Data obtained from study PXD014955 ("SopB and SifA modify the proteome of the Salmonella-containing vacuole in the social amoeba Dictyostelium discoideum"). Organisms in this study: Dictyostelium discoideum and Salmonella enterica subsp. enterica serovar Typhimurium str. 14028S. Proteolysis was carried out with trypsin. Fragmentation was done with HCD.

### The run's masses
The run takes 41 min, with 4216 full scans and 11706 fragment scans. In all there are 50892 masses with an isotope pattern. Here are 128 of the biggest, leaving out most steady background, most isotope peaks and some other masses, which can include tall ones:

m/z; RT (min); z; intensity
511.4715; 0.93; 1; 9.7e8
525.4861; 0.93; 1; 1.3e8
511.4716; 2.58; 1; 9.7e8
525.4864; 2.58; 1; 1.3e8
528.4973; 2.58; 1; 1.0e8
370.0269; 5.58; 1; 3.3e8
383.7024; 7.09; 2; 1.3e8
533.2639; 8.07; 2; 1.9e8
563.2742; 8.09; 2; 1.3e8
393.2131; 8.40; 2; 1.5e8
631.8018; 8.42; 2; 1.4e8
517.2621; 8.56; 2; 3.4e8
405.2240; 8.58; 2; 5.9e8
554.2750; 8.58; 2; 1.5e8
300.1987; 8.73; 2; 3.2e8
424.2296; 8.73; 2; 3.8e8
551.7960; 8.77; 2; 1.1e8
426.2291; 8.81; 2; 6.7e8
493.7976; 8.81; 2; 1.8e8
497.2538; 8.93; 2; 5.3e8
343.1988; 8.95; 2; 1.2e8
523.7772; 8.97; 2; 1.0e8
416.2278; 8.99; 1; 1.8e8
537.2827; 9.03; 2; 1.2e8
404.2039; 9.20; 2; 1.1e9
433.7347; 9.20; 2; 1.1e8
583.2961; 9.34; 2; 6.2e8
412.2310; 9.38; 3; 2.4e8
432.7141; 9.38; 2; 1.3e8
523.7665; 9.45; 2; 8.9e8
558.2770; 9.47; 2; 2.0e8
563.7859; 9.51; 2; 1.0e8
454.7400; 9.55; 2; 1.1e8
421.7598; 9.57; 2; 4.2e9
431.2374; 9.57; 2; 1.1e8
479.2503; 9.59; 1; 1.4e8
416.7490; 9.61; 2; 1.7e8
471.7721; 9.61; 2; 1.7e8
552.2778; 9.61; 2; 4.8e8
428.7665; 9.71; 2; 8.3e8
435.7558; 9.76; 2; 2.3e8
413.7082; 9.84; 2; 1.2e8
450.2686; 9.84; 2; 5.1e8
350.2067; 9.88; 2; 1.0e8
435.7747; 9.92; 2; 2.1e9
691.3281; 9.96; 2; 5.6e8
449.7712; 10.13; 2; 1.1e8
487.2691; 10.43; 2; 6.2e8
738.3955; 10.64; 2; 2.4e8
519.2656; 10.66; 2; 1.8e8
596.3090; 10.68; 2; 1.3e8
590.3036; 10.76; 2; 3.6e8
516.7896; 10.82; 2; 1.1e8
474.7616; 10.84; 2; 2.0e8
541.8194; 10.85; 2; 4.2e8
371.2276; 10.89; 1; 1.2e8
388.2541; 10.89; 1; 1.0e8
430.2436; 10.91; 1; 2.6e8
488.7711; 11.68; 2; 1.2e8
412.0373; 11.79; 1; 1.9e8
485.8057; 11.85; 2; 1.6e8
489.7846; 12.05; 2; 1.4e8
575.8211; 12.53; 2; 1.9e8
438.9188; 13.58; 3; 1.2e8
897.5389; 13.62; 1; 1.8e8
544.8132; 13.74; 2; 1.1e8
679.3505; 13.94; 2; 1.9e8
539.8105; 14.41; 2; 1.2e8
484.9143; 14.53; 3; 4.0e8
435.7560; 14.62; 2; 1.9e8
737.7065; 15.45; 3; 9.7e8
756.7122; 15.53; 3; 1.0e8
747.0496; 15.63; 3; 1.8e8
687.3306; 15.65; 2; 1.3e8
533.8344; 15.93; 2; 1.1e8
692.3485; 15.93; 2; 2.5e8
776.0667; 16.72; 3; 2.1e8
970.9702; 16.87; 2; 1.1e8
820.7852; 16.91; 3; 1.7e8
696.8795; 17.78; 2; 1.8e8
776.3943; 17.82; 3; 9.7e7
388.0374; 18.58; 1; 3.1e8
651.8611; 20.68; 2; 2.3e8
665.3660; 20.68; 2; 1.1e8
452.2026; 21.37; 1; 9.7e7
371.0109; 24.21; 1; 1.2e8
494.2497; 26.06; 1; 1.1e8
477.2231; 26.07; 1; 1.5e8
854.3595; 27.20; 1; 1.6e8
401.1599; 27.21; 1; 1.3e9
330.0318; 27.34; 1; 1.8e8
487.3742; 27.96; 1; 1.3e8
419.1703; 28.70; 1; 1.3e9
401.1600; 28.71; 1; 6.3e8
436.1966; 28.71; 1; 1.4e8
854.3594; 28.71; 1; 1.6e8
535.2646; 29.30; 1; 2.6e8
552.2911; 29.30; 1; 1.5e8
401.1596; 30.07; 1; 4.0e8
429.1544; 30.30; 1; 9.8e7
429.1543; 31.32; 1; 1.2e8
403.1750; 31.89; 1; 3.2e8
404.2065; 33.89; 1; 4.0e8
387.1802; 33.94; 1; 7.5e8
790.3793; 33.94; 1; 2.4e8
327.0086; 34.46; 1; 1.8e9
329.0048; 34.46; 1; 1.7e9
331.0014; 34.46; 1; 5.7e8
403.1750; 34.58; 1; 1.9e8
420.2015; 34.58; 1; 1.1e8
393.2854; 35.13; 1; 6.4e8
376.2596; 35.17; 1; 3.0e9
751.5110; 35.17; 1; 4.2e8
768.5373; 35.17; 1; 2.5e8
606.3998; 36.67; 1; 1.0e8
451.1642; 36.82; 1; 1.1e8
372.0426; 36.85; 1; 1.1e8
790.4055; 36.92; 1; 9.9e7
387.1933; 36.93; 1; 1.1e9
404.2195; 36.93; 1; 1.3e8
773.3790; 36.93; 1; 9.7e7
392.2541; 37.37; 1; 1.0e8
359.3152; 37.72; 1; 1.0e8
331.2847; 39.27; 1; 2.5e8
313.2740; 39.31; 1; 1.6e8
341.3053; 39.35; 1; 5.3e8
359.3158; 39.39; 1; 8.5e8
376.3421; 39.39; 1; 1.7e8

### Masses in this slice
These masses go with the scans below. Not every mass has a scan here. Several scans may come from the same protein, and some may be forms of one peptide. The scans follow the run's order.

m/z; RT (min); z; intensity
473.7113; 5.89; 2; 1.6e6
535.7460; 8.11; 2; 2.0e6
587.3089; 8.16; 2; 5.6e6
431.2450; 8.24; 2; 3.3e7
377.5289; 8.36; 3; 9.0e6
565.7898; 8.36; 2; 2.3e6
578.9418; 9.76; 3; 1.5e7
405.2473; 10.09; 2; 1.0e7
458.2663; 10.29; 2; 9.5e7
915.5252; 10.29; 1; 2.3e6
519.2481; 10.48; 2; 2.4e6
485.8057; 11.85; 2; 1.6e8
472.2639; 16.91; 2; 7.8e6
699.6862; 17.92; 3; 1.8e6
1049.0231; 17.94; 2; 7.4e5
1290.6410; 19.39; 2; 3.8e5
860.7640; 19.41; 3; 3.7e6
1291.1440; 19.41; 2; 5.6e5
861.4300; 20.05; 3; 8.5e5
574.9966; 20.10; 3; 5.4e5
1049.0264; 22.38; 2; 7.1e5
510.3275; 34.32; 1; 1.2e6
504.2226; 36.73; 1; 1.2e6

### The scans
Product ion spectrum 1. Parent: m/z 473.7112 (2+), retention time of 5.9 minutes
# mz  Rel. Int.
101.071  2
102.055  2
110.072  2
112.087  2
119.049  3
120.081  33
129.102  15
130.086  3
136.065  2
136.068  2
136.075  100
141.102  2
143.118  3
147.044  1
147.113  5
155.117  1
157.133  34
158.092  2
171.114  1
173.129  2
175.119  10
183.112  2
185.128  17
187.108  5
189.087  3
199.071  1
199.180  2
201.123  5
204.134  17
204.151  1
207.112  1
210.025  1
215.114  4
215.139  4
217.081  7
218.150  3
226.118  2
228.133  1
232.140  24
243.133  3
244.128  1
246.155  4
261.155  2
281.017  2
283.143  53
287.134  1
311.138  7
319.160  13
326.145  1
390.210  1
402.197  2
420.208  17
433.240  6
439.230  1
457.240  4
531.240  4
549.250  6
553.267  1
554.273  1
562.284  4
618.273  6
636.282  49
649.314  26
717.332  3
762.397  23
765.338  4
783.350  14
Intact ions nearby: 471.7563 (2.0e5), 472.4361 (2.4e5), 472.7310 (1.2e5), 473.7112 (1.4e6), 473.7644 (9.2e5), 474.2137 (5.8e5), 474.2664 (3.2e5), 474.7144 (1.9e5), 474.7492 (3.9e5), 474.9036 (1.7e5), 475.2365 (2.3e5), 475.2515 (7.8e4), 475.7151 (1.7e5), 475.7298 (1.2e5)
Assignment: YFSETD(+57.02)K, moderate, 75%; anything else, very weak, 25%
From: Inosine-5'-monophosphate dehydrogenase (impdh, Q54QQ0), if the peptide is right
Fragment annotation: 102.055 [imm. E], 120.081 [imm. F], 129.102 [y_1-H2O], 130.086 [y_1-NH3], 136.075 [imm. Y], 147.113 [y_1], 189.087 [SE-CO internal], 199.071 [SE-H2O internal], 217.081 [SE internal], 283.143 [a_2], 311.138 [b_2], 319.160 [y_2], 402.197 [y_3-H2O], 420.208 [y_3], 531.240 [y_4-H2O], 549.250 [y_4], 618.273 [y_5-H2O], 636.282 [y_5], 765.338 [y_6-H2O], 783.350 [y_6]

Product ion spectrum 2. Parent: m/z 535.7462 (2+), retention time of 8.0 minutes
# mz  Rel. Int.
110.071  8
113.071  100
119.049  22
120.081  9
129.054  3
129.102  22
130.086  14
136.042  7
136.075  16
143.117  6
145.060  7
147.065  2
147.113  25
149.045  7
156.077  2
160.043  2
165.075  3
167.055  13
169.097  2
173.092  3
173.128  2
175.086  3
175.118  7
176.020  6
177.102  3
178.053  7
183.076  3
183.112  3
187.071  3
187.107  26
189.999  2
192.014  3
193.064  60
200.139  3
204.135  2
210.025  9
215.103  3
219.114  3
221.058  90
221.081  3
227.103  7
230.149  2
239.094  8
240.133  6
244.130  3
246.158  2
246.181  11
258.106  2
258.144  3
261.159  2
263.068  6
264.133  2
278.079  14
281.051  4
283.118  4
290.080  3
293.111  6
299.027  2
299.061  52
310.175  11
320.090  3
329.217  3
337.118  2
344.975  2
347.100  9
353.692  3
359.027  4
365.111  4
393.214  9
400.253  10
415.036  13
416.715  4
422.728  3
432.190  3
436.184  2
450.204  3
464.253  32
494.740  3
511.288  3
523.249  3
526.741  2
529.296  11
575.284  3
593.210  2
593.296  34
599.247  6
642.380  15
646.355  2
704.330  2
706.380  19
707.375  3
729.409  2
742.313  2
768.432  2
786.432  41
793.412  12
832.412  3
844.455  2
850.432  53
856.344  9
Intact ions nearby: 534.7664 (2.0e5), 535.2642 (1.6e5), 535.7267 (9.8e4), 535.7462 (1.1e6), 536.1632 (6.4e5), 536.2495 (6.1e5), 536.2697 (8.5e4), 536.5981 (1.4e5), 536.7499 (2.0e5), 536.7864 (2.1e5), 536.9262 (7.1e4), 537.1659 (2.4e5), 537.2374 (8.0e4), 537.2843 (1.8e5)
Assignment: GM(+31.99)GSLEAM(+15.99)VK, strong, 85%; anything else, very weak, 15%
From: Inosine-5'-monophosphate dehydrogenase (impdh, Q54QQ0)
Fragment annotation: 129.102 [y_1-H2O], 130.086 [y_1-NH3], 147.113 [y_1], 193.064 [a_2], 221.058 [b_2], 240.133 [GSL-H2O internal], 246.181 [y_2], 258.144 [GSL internal], 278.079 [b_3], 329.217 [y_3-CH4SO], 337.118 [a_4], 347.100 [b_4-H2O], 353.692 [y_6^2+], 365.111 [b_4], 393.214 [y_3], 400.253 [y_4-CH4SO], 416.715 [y_8-H2O^2+], 464.253 [y_4], 526.741 [prec-H2O^2+], 529.296 [y_5-CH4SO], 575.284 [y_5-H2O], 593.296 [y_5], 642.380 [y_6-CH4SO], 706.380 [y_6], 729.409 [y_7-CH4SO], 786.432 [y_8-CH4SO], 793.412 [y_7], 850.432 [y_8]

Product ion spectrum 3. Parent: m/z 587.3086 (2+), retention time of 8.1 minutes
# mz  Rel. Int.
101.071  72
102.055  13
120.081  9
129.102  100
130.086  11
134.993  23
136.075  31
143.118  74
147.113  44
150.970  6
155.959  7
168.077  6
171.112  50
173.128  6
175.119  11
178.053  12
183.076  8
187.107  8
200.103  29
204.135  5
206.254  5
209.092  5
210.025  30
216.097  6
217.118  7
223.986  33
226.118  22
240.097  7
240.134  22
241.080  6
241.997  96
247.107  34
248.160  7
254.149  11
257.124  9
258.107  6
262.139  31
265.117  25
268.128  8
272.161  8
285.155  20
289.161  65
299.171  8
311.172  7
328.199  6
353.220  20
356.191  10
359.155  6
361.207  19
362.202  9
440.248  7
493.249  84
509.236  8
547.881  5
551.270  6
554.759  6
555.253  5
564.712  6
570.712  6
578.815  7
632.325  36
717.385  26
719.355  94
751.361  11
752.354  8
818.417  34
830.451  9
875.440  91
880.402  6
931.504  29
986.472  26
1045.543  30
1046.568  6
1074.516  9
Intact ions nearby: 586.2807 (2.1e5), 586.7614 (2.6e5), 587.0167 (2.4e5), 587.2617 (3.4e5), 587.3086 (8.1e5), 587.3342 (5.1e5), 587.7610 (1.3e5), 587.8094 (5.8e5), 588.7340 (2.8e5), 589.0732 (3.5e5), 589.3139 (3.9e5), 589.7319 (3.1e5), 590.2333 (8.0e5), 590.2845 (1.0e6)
Assignment: VAQGVSGS(+27.99)VVDK, strong, 85%; anything else, very weak, 15%
From: Inosine-5'-monophosphate dehydrogenase (impdh, Q54QQ0)
Fragment annotation: 101.071 [imm. Q], 129.102 [y_1-H2O], 130.086 [y_1-NH3], 143.118 [a_2], 147.113 [y_1], 171.112 [b_2], 257.124 [AQG internal], 262.139 [y_2], 285.155 [QGV internal], 299.171 [b_3], 328.199 [a_4], 356.191 [b_4], 359.155 [VSGS(+27.99) internal], 361.207 [y_3], 493.249 [y_10-H2O^2+], 632.325 [y_6], 719.355 [y_7], 818.417 [y_8], 875.440 [y_9], 986.472 [y_10-NH3]

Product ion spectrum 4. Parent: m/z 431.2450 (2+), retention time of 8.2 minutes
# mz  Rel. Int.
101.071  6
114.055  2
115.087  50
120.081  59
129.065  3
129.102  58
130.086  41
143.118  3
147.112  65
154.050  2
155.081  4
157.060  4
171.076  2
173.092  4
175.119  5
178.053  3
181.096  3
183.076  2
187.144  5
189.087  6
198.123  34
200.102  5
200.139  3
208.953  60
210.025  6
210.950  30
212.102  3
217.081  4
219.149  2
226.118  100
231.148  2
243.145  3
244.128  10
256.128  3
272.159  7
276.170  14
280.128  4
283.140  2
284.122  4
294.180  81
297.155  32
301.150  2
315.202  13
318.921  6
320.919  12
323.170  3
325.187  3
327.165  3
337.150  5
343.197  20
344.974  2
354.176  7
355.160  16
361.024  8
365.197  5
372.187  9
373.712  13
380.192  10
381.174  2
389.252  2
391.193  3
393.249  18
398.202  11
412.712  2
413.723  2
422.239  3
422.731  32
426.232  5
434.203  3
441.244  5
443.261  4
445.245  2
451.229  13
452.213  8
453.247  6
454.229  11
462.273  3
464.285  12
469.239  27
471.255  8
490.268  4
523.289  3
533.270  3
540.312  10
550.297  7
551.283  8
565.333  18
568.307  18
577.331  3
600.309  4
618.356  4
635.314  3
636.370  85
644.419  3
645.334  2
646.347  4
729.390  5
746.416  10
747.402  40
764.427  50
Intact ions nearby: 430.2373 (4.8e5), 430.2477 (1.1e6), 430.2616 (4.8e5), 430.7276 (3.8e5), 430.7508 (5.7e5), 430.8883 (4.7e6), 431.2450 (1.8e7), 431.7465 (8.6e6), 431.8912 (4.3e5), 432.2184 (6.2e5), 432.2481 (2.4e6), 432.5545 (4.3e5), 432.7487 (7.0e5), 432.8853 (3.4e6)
Assignment: PQATAVFK, very strong, 99%
From: Inosine-5'-monophosphate dehydrogenase (impdh, Q54QQ0)
Fragment annotation: 101.071 [imm. Q], 120.081 [imm. F], 129.102 [y_1-H2O], 130.086 [y_1-NH3], 147.112 [y_1], 155.081 [AT-H2O internal], 173.092 [AT internal], 198.123 [a_2], 200.102 [QA internal], 226.118 [b_2], 244.128 [ATA internal], 272.159 [TAV internal], 276.170 [y_2-H2O], 280.128 [b_3-NH3], 283.140 [QAT-H2O internal], 294.180 [y_2], 297.155 [b_3], 301.150 [QAT internal], 343.197 [ATAV internal], 372.187 [QATA internal], 373.712 [y_7-H2O^2+], 380.192 [b_4-H2O], 381.174 [b_4-NH3], 393.249 [y_3], 398.202 [b_4], 422.239 [prec-H2O^2+], 422.731 [prec-NH3^2+], 441.244 [a_5], 451.229 [b_5-H2O], 452.213 [b_5-NH3], 464.285 [y_4], 469.239 [b_5], 540.312 [a_6], 550.297 [b_6-H2O], 551.283 [b_6-NH3], 565.333 [y_5], 568.307 [b_6], 618.356 [y_6-H2O], 636.370 [y_6], 746.416 [y_7-H2O], 747.402 [y_7-NH3], 764.427 [y_7]

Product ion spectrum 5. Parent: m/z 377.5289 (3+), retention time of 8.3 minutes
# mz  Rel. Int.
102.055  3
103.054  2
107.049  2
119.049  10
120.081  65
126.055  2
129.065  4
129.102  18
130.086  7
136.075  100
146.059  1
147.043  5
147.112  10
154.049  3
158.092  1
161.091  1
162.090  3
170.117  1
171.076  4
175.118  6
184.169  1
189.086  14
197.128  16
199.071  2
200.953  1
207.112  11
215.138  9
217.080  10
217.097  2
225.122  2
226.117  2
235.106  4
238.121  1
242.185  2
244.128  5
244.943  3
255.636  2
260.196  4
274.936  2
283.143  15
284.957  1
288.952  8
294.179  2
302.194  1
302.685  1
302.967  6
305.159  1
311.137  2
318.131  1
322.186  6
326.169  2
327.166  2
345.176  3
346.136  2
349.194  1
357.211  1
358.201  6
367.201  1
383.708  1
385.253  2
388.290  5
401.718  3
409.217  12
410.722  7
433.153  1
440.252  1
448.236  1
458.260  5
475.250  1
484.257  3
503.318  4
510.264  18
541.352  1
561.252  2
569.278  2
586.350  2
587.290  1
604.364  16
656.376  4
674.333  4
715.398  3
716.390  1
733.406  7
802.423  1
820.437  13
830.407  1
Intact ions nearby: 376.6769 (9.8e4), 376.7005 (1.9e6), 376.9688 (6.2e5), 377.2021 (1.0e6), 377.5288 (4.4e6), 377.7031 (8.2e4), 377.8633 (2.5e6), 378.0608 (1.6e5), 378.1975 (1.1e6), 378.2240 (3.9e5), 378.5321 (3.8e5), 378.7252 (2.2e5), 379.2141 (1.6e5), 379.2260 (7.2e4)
Assignment: YFSETDKIK, very strong, 99%
From: Inosine-5'-monophosphate dehydrogenase (impdh, Q54QQ0)
Fragment annotation: 102.055 [imm. E], 120.081 [imm. F], 129.102 [y_1-H2O], 130.086 [y_1-NH3], 136.075 [imm. Y], 147.112 [y_1], 189.086 [SE-CO internal], 199.071 [SE-H2O internal], 207.112 [FS-CO internal], 217.080 [SE internal], 217.097 [FS-H2O internal], 235.106 [FS internal], 242.185 [y_2-H2O], 244.128 [DK internal], 260.196 [y_2], 283.143 [a_2], 302.685 [y_5^2+], 311.137 [b_2], 327.166 [TDK-H2O internal], 345.176 [TDK internal], 357.211 [DKI internal], 358.201 [y_6-H2O^2+], 388.290 [y_3], 401.718 [y_7-H2O^2+], 410.722 [y_7^2+], 433.153 [SETD internal], 458.260 [TDKI internal], 475.250 [y_8-H2O^2+], 484.257 [y_8^2+], 503.318 [y_4], 586.350 [y_5-H2O], 604.364 [y_5], 715.398 [y_6-H2O], 733.406 [y_6], 802.423 [y_7-H2O], 820.437 [y_7]

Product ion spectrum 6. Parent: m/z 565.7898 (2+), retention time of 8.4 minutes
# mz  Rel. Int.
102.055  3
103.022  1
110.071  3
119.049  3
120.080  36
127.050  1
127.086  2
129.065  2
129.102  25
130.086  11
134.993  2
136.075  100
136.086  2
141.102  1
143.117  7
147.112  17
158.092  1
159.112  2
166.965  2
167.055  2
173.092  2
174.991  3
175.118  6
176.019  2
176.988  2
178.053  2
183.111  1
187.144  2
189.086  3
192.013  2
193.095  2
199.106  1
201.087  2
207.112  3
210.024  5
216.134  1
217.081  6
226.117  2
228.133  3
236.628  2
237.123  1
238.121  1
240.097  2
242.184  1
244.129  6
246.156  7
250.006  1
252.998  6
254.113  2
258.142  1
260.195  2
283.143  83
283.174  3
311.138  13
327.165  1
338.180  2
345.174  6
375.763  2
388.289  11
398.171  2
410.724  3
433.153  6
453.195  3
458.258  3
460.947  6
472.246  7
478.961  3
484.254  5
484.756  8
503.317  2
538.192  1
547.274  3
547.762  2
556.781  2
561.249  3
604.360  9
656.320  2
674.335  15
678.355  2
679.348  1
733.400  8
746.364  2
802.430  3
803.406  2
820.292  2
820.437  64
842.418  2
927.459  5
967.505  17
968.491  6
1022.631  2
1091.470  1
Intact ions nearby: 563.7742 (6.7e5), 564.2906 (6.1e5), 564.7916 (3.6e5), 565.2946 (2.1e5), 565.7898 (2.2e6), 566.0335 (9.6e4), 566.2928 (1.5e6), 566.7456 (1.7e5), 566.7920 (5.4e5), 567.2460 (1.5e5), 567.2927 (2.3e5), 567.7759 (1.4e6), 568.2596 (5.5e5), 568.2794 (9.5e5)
Same neutral mass as scan 5, in a different charge state and at about the same time. Recurring here: that scan's y_2, y_3, y_4, y_5, y_6, y_7, y_7^2+ and y_8^2+.
Assignment: YFSETDKIK, very strong, 99%
From: Inosine-5'-monophosphate dehydrogenase (impdh, Q54QQ0)
Fragment annotation: 102.055 [imm. E], 120.080 [imm. F], 129.102 [y_1-H2O], 130.086 [y_1-NH3], 136.075 [imm. Y], 147.112 [y_1], 189.086 [SE-CO internal], 216.134 [DK-CO internal], 217.081 [SE internal], 242.184 [y_2-H2O], 244.129 [DK internal], 260.195 [y_2], 283.143 [a_2], 311.138 [b_2], 327.165 [TDK-H2O internal], 345.174 [TDK internal], 388.289 [y_3], 398.171 [b_3], 410.724 [y_7^2+], 433.153 [SETD internal], 458.258 [TDKI internal], 484.254 [y_8^2+], 503.317 [y_4], 556.781 [prec-H2O^2+], 604.360 [y_5], 733.400 [y_6], 802.430 [y_7-H2O], 803.406 [y_7-NH3], 820.437 [y_7], 967.505 [y_8]

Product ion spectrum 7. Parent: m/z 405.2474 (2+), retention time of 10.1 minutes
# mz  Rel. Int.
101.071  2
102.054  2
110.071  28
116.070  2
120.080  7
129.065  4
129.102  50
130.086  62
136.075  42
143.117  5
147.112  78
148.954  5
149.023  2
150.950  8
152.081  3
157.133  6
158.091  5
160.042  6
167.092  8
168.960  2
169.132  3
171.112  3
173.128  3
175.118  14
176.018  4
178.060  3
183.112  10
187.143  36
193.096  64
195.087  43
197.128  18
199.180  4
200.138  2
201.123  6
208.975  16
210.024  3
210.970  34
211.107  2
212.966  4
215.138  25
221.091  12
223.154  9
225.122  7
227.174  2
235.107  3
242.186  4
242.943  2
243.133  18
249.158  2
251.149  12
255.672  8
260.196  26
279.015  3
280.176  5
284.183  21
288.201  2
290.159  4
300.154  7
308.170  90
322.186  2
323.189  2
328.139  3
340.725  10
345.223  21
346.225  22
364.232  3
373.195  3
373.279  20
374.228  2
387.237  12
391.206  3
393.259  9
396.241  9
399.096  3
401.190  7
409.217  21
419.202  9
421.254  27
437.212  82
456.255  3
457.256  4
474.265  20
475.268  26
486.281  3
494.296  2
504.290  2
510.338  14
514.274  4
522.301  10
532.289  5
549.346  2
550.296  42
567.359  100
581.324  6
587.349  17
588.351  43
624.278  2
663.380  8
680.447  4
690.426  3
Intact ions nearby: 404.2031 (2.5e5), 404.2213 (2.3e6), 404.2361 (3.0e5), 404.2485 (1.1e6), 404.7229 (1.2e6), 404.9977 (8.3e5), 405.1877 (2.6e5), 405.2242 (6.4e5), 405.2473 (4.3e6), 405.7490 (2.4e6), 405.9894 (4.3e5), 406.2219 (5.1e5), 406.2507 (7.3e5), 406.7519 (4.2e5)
Assignment: (+27.99)-TIGHIIK, moderate, 80%; T(+27.99)IGHIIK, very weak, 10%
From: Inosine-5'-monophosphate dehydrogenase (impdh, Q54QQ0)
Fragment annotation for the first candidate: 102.054 [a_1], 110.071 [imm. H], 129.102 [y_1-H2O], 130.086 [y_1-NH3], 143.117 [IG-CO internal], 147.112 [y_1], 167.092 [GH-CO internal], 171.112 [IG internal], 195.087 [GH internal], 199.180 [II-CO internal], 215.138 [a_2], 223.154 [HI-CO internal], 225.122 [b_2-H2O], 227.174 [II internal], 242.186 [y_2-H2O], 243.133 [b_2], 251.149 [HI internal], 255.672 [y_4^2+], 260.196 [y_2], 284.183 [y_5^2+], 300.154 [b_3], 308.170 [IGH internal], 323.189 [b_6-H2O^2+], 340.725 [y_6^2+], 364.232 [HII internal], 373.279 [y_3], 396.241 [prec-H2O^2+], 409.217 [a_4], 419.202 [b_4-H2O], 421.254 [IGHI internal], 437.212 [b_4], 510.338 [y_4], 522.301 [a_5], 532.289 [b_5-H2O], 550.296 [b_5], 567.359 [y_5], 663.380 [b_6], 680.447 [y_6]

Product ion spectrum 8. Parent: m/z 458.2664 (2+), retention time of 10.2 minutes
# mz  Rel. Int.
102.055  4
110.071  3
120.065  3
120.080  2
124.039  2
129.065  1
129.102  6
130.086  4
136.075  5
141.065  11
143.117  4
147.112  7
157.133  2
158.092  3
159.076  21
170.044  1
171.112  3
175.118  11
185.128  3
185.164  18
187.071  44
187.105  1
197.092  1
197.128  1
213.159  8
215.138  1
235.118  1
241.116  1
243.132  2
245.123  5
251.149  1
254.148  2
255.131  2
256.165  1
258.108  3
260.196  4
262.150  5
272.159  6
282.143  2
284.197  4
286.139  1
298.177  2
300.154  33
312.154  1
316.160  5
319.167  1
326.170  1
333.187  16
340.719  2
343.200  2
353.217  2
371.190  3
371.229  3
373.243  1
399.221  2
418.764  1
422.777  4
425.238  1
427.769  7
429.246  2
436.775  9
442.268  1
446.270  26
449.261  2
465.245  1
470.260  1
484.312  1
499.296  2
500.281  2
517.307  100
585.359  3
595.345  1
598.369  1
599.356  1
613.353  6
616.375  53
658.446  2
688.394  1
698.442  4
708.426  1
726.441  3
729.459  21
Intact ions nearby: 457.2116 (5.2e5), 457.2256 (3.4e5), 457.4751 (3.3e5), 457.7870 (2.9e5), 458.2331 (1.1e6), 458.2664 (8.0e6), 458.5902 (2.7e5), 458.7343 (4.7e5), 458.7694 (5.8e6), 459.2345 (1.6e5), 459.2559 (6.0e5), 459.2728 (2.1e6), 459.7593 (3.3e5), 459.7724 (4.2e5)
Assignment: GELVALASR, very strong, 99%
From: Inosine-5'-monophosphate dehydrogenase (impdh, Q54QQ0)
Fragment annotation: 102.055 [imm. E], 143.117 [VA-CO internal], 157.133 [AL-CO internal], 158.092 [y_1-NH3], 159.076 [a_2], 171.112 [VA internal], 175.118 [y_1], 185.128 [AL internal], 185.164 [LV-CO internal], 187.071 [b_2], 213.159 [LV internal], 215.138 [EL-CO internal], 243.132 [EL internal], 245.123 [y_2-NH3], 256.165 [ALA internal], 262.150 [y_2], 272.159 [a_3], 282.143 [b_3-H2O], 284.197 [LVA internal], 300.154 [b_3], 316.160 [y_3-NH3], 333.187 [y_3], 371.229 [a_4], 399.221 [b_4], 429.246 [y_4-NH3], 442.268 [a_5], 446.270 [y_4], 449.261 [prec-H2O^2+], 470.260 [b_5], 499.296 [y_5-H2O], 500.281 [y_5-NH3], 517.307 [y_5], 598.369 [y_6-H2O], 616.375 [y_6], 729.459 [y_7]

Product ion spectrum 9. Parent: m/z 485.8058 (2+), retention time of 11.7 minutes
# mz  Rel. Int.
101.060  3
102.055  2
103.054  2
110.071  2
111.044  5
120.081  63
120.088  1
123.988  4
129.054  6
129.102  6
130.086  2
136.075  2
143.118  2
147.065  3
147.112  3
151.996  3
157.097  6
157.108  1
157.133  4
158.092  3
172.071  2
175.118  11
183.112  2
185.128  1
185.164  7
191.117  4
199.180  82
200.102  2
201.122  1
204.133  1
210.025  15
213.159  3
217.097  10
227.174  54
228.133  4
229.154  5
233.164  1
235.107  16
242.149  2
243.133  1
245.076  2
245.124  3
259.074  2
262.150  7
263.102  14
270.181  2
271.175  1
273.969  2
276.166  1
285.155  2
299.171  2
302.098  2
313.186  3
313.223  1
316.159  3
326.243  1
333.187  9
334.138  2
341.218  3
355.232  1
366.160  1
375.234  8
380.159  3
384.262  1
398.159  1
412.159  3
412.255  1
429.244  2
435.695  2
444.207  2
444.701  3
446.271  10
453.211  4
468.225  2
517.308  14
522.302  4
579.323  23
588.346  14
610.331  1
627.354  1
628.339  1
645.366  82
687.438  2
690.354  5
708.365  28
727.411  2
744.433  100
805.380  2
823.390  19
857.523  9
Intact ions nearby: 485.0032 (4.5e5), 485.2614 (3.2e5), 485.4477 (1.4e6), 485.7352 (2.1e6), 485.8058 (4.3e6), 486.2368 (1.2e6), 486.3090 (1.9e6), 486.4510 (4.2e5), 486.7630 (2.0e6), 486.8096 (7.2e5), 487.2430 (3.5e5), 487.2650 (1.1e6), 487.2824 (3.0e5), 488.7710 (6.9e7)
Assignment: LLVGAALGTR, very strong, 99%
From: Inosine-5'-monophosphate dehydrogenase (impdh, Q54QQ0)
Fragment annotation: 129.102 [VG-CO internal], 157.097 [VG internal], 157.108 [y_1-H2O], 157.133 [AL-CO internal], 158.092 [y_1-NH3], 175.118 [y_1], 185.128 [AL internal], 185.164 [LV-CO internal], 199.180 [a_2], 200.102 [GAA internal], 213.159 [LV internal], 227.174 [b_2], 228.133 [VGA internal], 242.149 [ALG internal], 270.181 [LVG internal], 276.166 [y_2], 299.171 [VGAA internal], 313.186 [GAAL internal], 316.159 [y_3-NH3], 326.243 [b_3], 333.187 [y_3], 341.218 [LVGA internal], 429.244 [y_4-NH3], 446.271 [y_4], 517.308 [y_5], 588.346 [y_6], 627.354 [y_7-H2O], 628.339 [y_7-NH3], 645.366 [y_7], 727.411 [y_8-NH3], 744.433 [y_8], 857.523 [y_9]

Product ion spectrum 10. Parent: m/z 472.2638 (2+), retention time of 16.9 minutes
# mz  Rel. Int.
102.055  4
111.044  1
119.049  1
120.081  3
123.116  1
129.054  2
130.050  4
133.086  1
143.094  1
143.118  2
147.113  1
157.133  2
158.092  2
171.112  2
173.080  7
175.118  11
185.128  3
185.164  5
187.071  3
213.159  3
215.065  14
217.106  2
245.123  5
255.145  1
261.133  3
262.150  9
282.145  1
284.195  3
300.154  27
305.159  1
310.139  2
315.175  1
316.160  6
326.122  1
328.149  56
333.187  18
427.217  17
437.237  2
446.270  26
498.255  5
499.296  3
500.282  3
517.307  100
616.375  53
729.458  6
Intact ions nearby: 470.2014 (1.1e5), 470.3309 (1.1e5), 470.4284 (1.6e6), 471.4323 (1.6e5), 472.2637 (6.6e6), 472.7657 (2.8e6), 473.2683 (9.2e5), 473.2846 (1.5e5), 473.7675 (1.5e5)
Compared with scan 8, the neutral mass is about 27.99 Da heavier. Recurring here: that scan's y_1, y_2, y_3, y_4, y_5, y_6 and y_7. Shifted by that mass: scan 8's b_2 to 215.065, b_3 to 328.149, b_4 to 427.217, b_5 to 498.255.
Assignment: (+27.99)-GELVALASR, strong, 90%
From: Inosine-5'-monophosphate dehydrogenase (impdh, Q54QQ0)
Fragment annotation: 102.055 [imm. E], 143.118 [VA-CO internal], 157.133 [AL-CO internal], 158.092 [y_1-NH3], 171.112 [VA internal], 175.118 [y_1], 185.128 [AL internal], 185.164 [LV-CO internal], 187.071 [a_2], 213.159 [LV internal], 215.065 [b_2], 245.123 [y_2-NH3], 262.150 [y_2], 284.195 [LVA internal], 300.154 [a_3], 310.139 [b_3-H2O], 315.175 [y_3-H2O], 316.160 [y_3-NH3], 328.149 [b_3], 333.187 [y_3], 427.217 [b_4], 446.270 [y_4], 498.255 [b_5], 499.296 [y_5-H2O], 500.282 [y_5-NH3], 517.307 [y_5], 616.375 [y_6], 729.458 [y_7]

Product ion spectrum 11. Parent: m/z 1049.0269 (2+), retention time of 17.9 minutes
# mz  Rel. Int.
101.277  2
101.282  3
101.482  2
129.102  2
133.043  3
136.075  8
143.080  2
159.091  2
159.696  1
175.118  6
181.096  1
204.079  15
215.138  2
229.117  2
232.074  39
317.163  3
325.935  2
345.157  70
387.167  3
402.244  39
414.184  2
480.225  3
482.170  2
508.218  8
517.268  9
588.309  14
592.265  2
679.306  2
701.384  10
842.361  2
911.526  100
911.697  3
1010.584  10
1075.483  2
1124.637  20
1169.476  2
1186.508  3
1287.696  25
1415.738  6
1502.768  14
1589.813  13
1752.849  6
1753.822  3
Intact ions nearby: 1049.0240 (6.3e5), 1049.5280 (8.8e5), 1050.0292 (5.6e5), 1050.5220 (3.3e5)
Assignment: C(+57.02)ALYSSQYNVPIIADGGIR, very strong, 99%
From: Inosine-5'-monophosphate dehydrogenase (impdh, Q54QQ0)
Fragment annotation: 133.043 [a_1], 136.075 [imm. Y], 175.118 [y_1], 204.079 [a_2], 232.074 [b_2], 317.163 [a_3], 345.157 [b_3], 402.244 [y_4], 480.225 [a_4], 508.218 [b_4], 517.268 [y_5], 588.309 [y_6], 701.384 [y_7], 911.526 [y_9], 1010.584 [y_10], 1124.637 [y_11], 1169.476 [b_10-NH3], 1186.508 [b_10], 1287.696 [y_12], 1415.738 [y_13], 1502.768 [y_14], 1589.813 [y_15], 1752.849 [y_16]

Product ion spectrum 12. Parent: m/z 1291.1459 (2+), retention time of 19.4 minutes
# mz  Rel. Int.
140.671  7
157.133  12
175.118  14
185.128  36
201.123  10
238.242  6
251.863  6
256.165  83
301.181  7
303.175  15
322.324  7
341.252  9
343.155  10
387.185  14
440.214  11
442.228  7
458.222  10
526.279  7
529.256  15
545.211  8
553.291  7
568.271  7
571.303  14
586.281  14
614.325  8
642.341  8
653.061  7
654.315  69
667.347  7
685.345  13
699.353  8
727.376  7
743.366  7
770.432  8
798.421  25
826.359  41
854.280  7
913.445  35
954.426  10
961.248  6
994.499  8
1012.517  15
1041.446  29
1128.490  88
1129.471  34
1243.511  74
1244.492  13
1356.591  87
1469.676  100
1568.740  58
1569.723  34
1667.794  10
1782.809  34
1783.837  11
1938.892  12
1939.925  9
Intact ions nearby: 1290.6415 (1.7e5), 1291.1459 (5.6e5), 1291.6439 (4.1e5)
Assignment: LAALSDAGVDVVILDSSQGDSTYQR with an M+1 precursor, very strong, 99%
From: Inosine-5'-monophosphate dehydrogenase (impdh, Q54QQ0)
Fragment annotation: 157.133 [a_2], 175.118 [y_1], 185.128 [b_2], 201.123 [LS internal], 256.165 [b_3], 303.175 [y_2], 343.155 [DAGV internal], 387.185 [ALSD internal], 553.291 [b_6-H2O], 571.303 [b_6], 642.341 [b_7], 654.315 [y_5], 699.353 [b_8], 770.432 [a_9], 798.421 [b_9], 826.359 [y_7], 913.445 [b_10], 954.426 [y_8], 994.499 [b_11-H2O], 1012.517 [b_11], 1041.446 [y_9], 1128.490 [y_10], 1243.511 [y_11], 1356.591 [y_12], 1469.676 [y_13], 1568.740 [y_14], 1667.794 [y_15], 1782.809 [y_16], 1938.892 [y_18]

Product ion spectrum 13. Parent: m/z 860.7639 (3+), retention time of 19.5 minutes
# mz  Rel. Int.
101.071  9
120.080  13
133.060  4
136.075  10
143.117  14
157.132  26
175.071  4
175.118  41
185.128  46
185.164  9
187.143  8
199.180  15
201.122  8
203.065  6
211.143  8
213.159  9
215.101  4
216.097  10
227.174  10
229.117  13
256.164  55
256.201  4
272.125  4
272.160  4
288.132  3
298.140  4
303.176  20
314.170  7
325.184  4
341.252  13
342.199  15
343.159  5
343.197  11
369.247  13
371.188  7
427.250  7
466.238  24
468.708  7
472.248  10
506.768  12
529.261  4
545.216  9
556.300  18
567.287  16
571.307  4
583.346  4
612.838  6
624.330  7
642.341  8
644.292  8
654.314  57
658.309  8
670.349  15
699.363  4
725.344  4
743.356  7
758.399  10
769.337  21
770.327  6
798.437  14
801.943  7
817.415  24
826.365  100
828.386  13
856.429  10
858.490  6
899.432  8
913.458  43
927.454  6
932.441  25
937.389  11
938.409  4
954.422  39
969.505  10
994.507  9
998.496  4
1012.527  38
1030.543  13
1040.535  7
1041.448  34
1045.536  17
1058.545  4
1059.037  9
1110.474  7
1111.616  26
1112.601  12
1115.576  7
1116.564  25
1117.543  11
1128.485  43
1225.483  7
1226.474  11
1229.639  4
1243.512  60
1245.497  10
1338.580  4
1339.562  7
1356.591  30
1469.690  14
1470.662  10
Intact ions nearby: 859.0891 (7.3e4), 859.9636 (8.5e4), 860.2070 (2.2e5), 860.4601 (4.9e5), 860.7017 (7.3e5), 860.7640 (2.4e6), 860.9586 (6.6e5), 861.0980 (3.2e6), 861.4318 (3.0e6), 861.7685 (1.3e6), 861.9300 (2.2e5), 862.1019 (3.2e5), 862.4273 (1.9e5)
Assignment: LAALSDAGVDVVILDSSQGDSTYQR, very strong, 99%
From: Inosine-5'-monophosphate dehydrogenase (impdh, Q54QQ0)
Fragment annotation: 101.071 [imm. Q], 136.075 [imm. Y], 157.132 [a_2], 175.071 [SS internal], 175.118 [y_1], 185.128 [b_2], 185.164 [VI-CO internal], 199.180 [IL-CO internal], 201.122 [LS internal], 203.065 [SD internal], 213.159 [VI internal], 215.101 [VD internal], 216.097 [SQ internal], 227.174 [IL internal], 229.117 [LD internal], 256.164 [b_3], 272.125 [GVD internal], 272.160 [ALS internal], 303.176 [y_2], 314.170 [VDV internal], 341.252 [a_4], 342.199 [ILD internal], 343.159 [DAGV internal], 343.197 [AALS internal], 369.247 [b_4], 371.188 [GVDV internal], 427.250 [DVVI internal], 466.238 [y_3], 468.708 [y_8-H2O^2+], 567.287 [y_4], 571.307 [b_6], 624.330 [b_7-H2O], 642.341 [b_7], 654.314 [y_5], 699.363 [b_8], 769.337 [y_6], 798.437 [b_9], 826.365 [y_7], 913.458 [b_10], 937.389 [y_8-NH3], 954.422 [y_8], 994.507 [b_11-H2O], 1012.527 [b_11], 1041.448 [y_9], 1110.474 [y_10-H2O], 1128.485 [y_10], 1226.474 [y_11-NH3], 1243.512 [y_11], 1338.580 [y_12-H2O], 1339.562 [y_12-NH3], 1356.591 [y_12], 1469.690 [y_13]
Probably co-isolated: GEGTFLAIDFPTPAER [z=2] - 472.248 [y_4], 670.349 [y_6], 817.415 [y_7], 932.441 [y_8], 1116.564 [y_10], 1229.639 [y_11]

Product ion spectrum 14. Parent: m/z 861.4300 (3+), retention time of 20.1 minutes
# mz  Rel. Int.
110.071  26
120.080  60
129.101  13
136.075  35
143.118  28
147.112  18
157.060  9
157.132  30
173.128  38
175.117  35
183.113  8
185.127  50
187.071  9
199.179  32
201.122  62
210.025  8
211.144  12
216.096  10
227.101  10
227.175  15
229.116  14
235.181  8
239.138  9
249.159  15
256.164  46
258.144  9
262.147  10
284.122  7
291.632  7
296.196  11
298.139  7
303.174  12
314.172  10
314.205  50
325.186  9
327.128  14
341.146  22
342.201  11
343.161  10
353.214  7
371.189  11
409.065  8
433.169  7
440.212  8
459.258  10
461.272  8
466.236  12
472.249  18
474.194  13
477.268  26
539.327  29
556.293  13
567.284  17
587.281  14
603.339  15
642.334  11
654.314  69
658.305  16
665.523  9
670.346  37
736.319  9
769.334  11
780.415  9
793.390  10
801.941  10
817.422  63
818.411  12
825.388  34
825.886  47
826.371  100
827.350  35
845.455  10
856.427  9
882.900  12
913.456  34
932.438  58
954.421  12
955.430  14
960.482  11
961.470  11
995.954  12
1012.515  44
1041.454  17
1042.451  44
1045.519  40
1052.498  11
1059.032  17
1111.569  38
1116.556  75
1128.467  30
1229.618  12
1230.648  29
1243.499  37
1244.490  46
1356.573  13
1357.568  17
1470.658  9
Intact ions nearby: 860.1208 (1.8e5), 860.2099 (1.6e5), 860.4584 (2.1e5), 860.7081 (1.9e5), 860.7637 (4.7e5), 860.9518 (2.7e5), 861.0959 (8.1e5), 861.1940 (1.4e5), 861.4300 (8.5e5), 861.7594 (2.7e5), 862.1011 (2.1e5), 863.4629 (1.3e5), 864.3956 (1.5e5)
Assignment: LAALSDAGVDVVILDSSQGDSTYQR with an M+2 precursor, very strong, 98%
From: Inosine-5'-monophosphate dehydrogenase (impdh, Q54QQ0)
Fragment annotation: 136.075 [imm. Y], 157.132 [a_2], 175.117 [y_1], 185.127 [b_2], 256.164 [b_3], 303.174 [y_2], 342.201 [ILD internal], 343.161 [DAGV internal], 371.189 [GVDV internal], 466.236 [y_3], 567.284 [y_4], 642.334 [b_7], 654.314 [y_5], 769.334 [y_6], 780.415 [b_9-H2O], 825.388 [y_15-H2O^2+], 825.886 [y_15-NH3^2+], 826.371 [y_7], 882.900 [y_16-H2O^2+], 913.456 [b_10], 932.438 [y_17-H2O^2+], 954.421 [y_8], 955.430 [y_8 13C], 961.470 [y_18-NH3^2+], 1012.515 [b_11], 1041.454 [y_9], 1042.451 [y_9 13C], 1111.569 [b_12], 1128.467 [y_10], 1243.499 [y_11], 1356.573 [y_12], 1357.568 [y_12 13C]

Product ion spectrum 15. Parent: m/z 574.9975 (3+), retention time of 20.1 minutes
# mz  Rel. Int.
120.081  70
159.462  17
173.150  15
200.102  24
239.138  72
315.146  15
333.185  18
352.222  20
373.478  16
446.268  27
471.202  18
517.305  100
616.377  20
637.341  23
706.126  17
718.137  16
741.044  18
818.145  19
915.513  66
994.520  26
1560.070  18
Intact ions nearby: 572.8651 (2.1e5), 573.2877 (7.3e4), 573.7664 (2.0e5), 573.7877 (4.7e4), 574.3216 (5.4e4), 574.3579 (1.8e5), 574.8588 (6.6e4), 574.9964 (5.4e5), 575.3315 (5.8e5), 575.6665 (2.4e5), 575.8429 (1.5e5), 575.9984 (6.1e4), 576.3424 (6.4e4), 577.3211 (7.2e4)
Relative to scan 10, the neutral mass is about 779.46 Da heavier. Recurring here: that scan's y_3, y_4, y_5 and y_6. Moved by the same mass: scan 10's b_2 to 994.520 (b_9 here).
Assignment: (+27.99)-LPIVNDKGELVALASR, moderate, 80%; anything else, very weak, 20%
From: Inosine-5'-monophosphate dehydrogenase (impdh, Q54QQ0), if the peptide is right
Fragment annotation: 239.138 [b_2], 333.185 [y_3], 352.222 [b_3], 446.268 [y_4], 517.305 [y_5], 616.377 [y_6], 915.513 [y_9], 994.520 [b_9]

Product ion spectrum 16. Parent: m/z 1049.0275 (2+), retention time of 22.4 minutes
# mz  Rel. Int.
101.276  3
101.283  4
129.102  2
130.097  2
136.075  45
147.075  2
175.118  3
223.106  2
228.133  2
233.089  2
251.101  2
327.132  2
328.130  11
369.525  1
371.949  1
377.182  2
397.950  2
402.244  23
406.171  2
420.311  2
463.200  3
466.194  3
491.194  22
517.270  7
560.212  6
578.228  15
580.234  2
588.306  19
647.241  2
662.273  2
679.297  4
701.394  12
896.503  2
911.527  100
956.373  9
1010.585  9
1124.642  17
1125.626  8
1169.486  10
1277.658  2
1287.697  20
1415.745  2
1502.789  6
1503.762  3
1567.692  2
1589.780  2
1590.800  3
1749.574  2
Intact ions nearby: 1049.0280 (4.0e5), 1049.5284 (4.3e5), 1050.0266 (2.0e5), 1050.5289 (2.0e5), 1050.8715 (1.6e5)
The same precursor as scan 11, but 4 min later. Shared peaks include scan 11's y_6, y_7, y_9, y_10, y_11, y_12, y_13 and y_14.
Assignment: C(+57.02)ALYSSQYNVPIIADGGIR, very strong, 99%
From: Inosine-5'-monophosphate dehydrogenase (impdh, Q54QQ0)
Fragment annotation: 136.075 [imm. Y], 175.118 [y_1], 223.106 [YS-CO internal], 228.133 [GGI internal], 233.089 [YS-H2O internal], 251.101 [YS internal], 377.182 [YNV internal], 402.244 [y_4], 406.171 [QYN internal], 466.194 [YSSQ internal], 517.270 [y_5], 588.306 [y_6], 701.394 [y_7], 911.527 [y_9], 956.373 [b_8-NH3], 1010.585 [y_10], 1124.642 [y_11], 1169.486 [b_10-NH3], 1287.697 [y_12], 1415.745 [y_13], 1502.789 [y_14]

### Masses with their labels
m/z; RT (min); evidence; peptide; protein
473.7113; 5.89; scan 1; YFSETD(+57.02)K (uncertain); impdh, if the peptide is right
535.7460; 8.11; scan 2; GM(+31.99)GSLEAM(+15.99)VK; impdh
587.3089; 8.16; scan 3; VAQGVSGS(+27.99)VVDK; impdh
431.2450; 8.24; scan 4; PQATAVFK; impdh
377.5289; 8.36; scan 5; YFSETDKIK; impdh
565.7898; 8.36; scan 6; YFSETDKIK; impdh
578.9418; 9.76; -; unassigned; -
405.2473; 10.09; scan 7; (+27.99)-TIGHIIK (site uncertain); impdh
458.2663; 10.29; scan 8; GELVALASR; impdh
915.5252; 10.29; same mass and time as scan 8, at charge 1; GELVALASR; impdh
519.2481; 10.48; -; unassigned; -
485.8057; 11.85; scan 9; LLVGAALGTR; impdh
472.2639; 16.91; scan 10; (+27.99)-GELVALASR; impdh
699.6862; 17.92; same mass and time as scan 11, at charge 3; C(+57.02)ALYSSQYNVPIIADGGIR; impdh
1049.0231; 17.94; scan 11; C(+57.02)ALYSSQYNVPIIADGGIR; impdh
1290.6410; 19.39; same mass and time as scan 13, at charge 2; LAALSDAGVDVVILDSSQGDSTYQR; impdh
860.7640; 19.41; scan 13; LAALSDAGVDVVILDSSQGDSTYQR; impdh
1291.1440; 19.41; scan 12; LAALSDAGVDVVILDSSQGDSTYQR with an M+1 precursor; impdh
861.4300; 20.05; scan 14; LAALSDAGVDVVILDSSQGDSTYQR with an M+2 precursor; impdh
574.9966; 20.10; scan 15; (+27.99)-LPIVNDKGELVALASR (uncertain); impdh, if the peptide is right
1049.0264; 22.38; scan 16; C(+57.02)ALYSSQYNVPIIADGGIR; impdh
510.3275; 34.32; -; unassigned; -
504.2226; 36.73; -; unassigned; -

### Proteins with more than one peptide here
- Scans 2, 3, 4, 5, 6, 7, 8, 9, 10, 11, 12, 13, 14 and 16: 9 peptides of Inosine-5'-monophosphate dehydrogenase (impdh, Q54QQ0). These scans cover residues 218-226, 247-256, 263-287, 345-378, 416-425 and 431-451 of its 515 residues. Scans 1 and 15 may belong here too.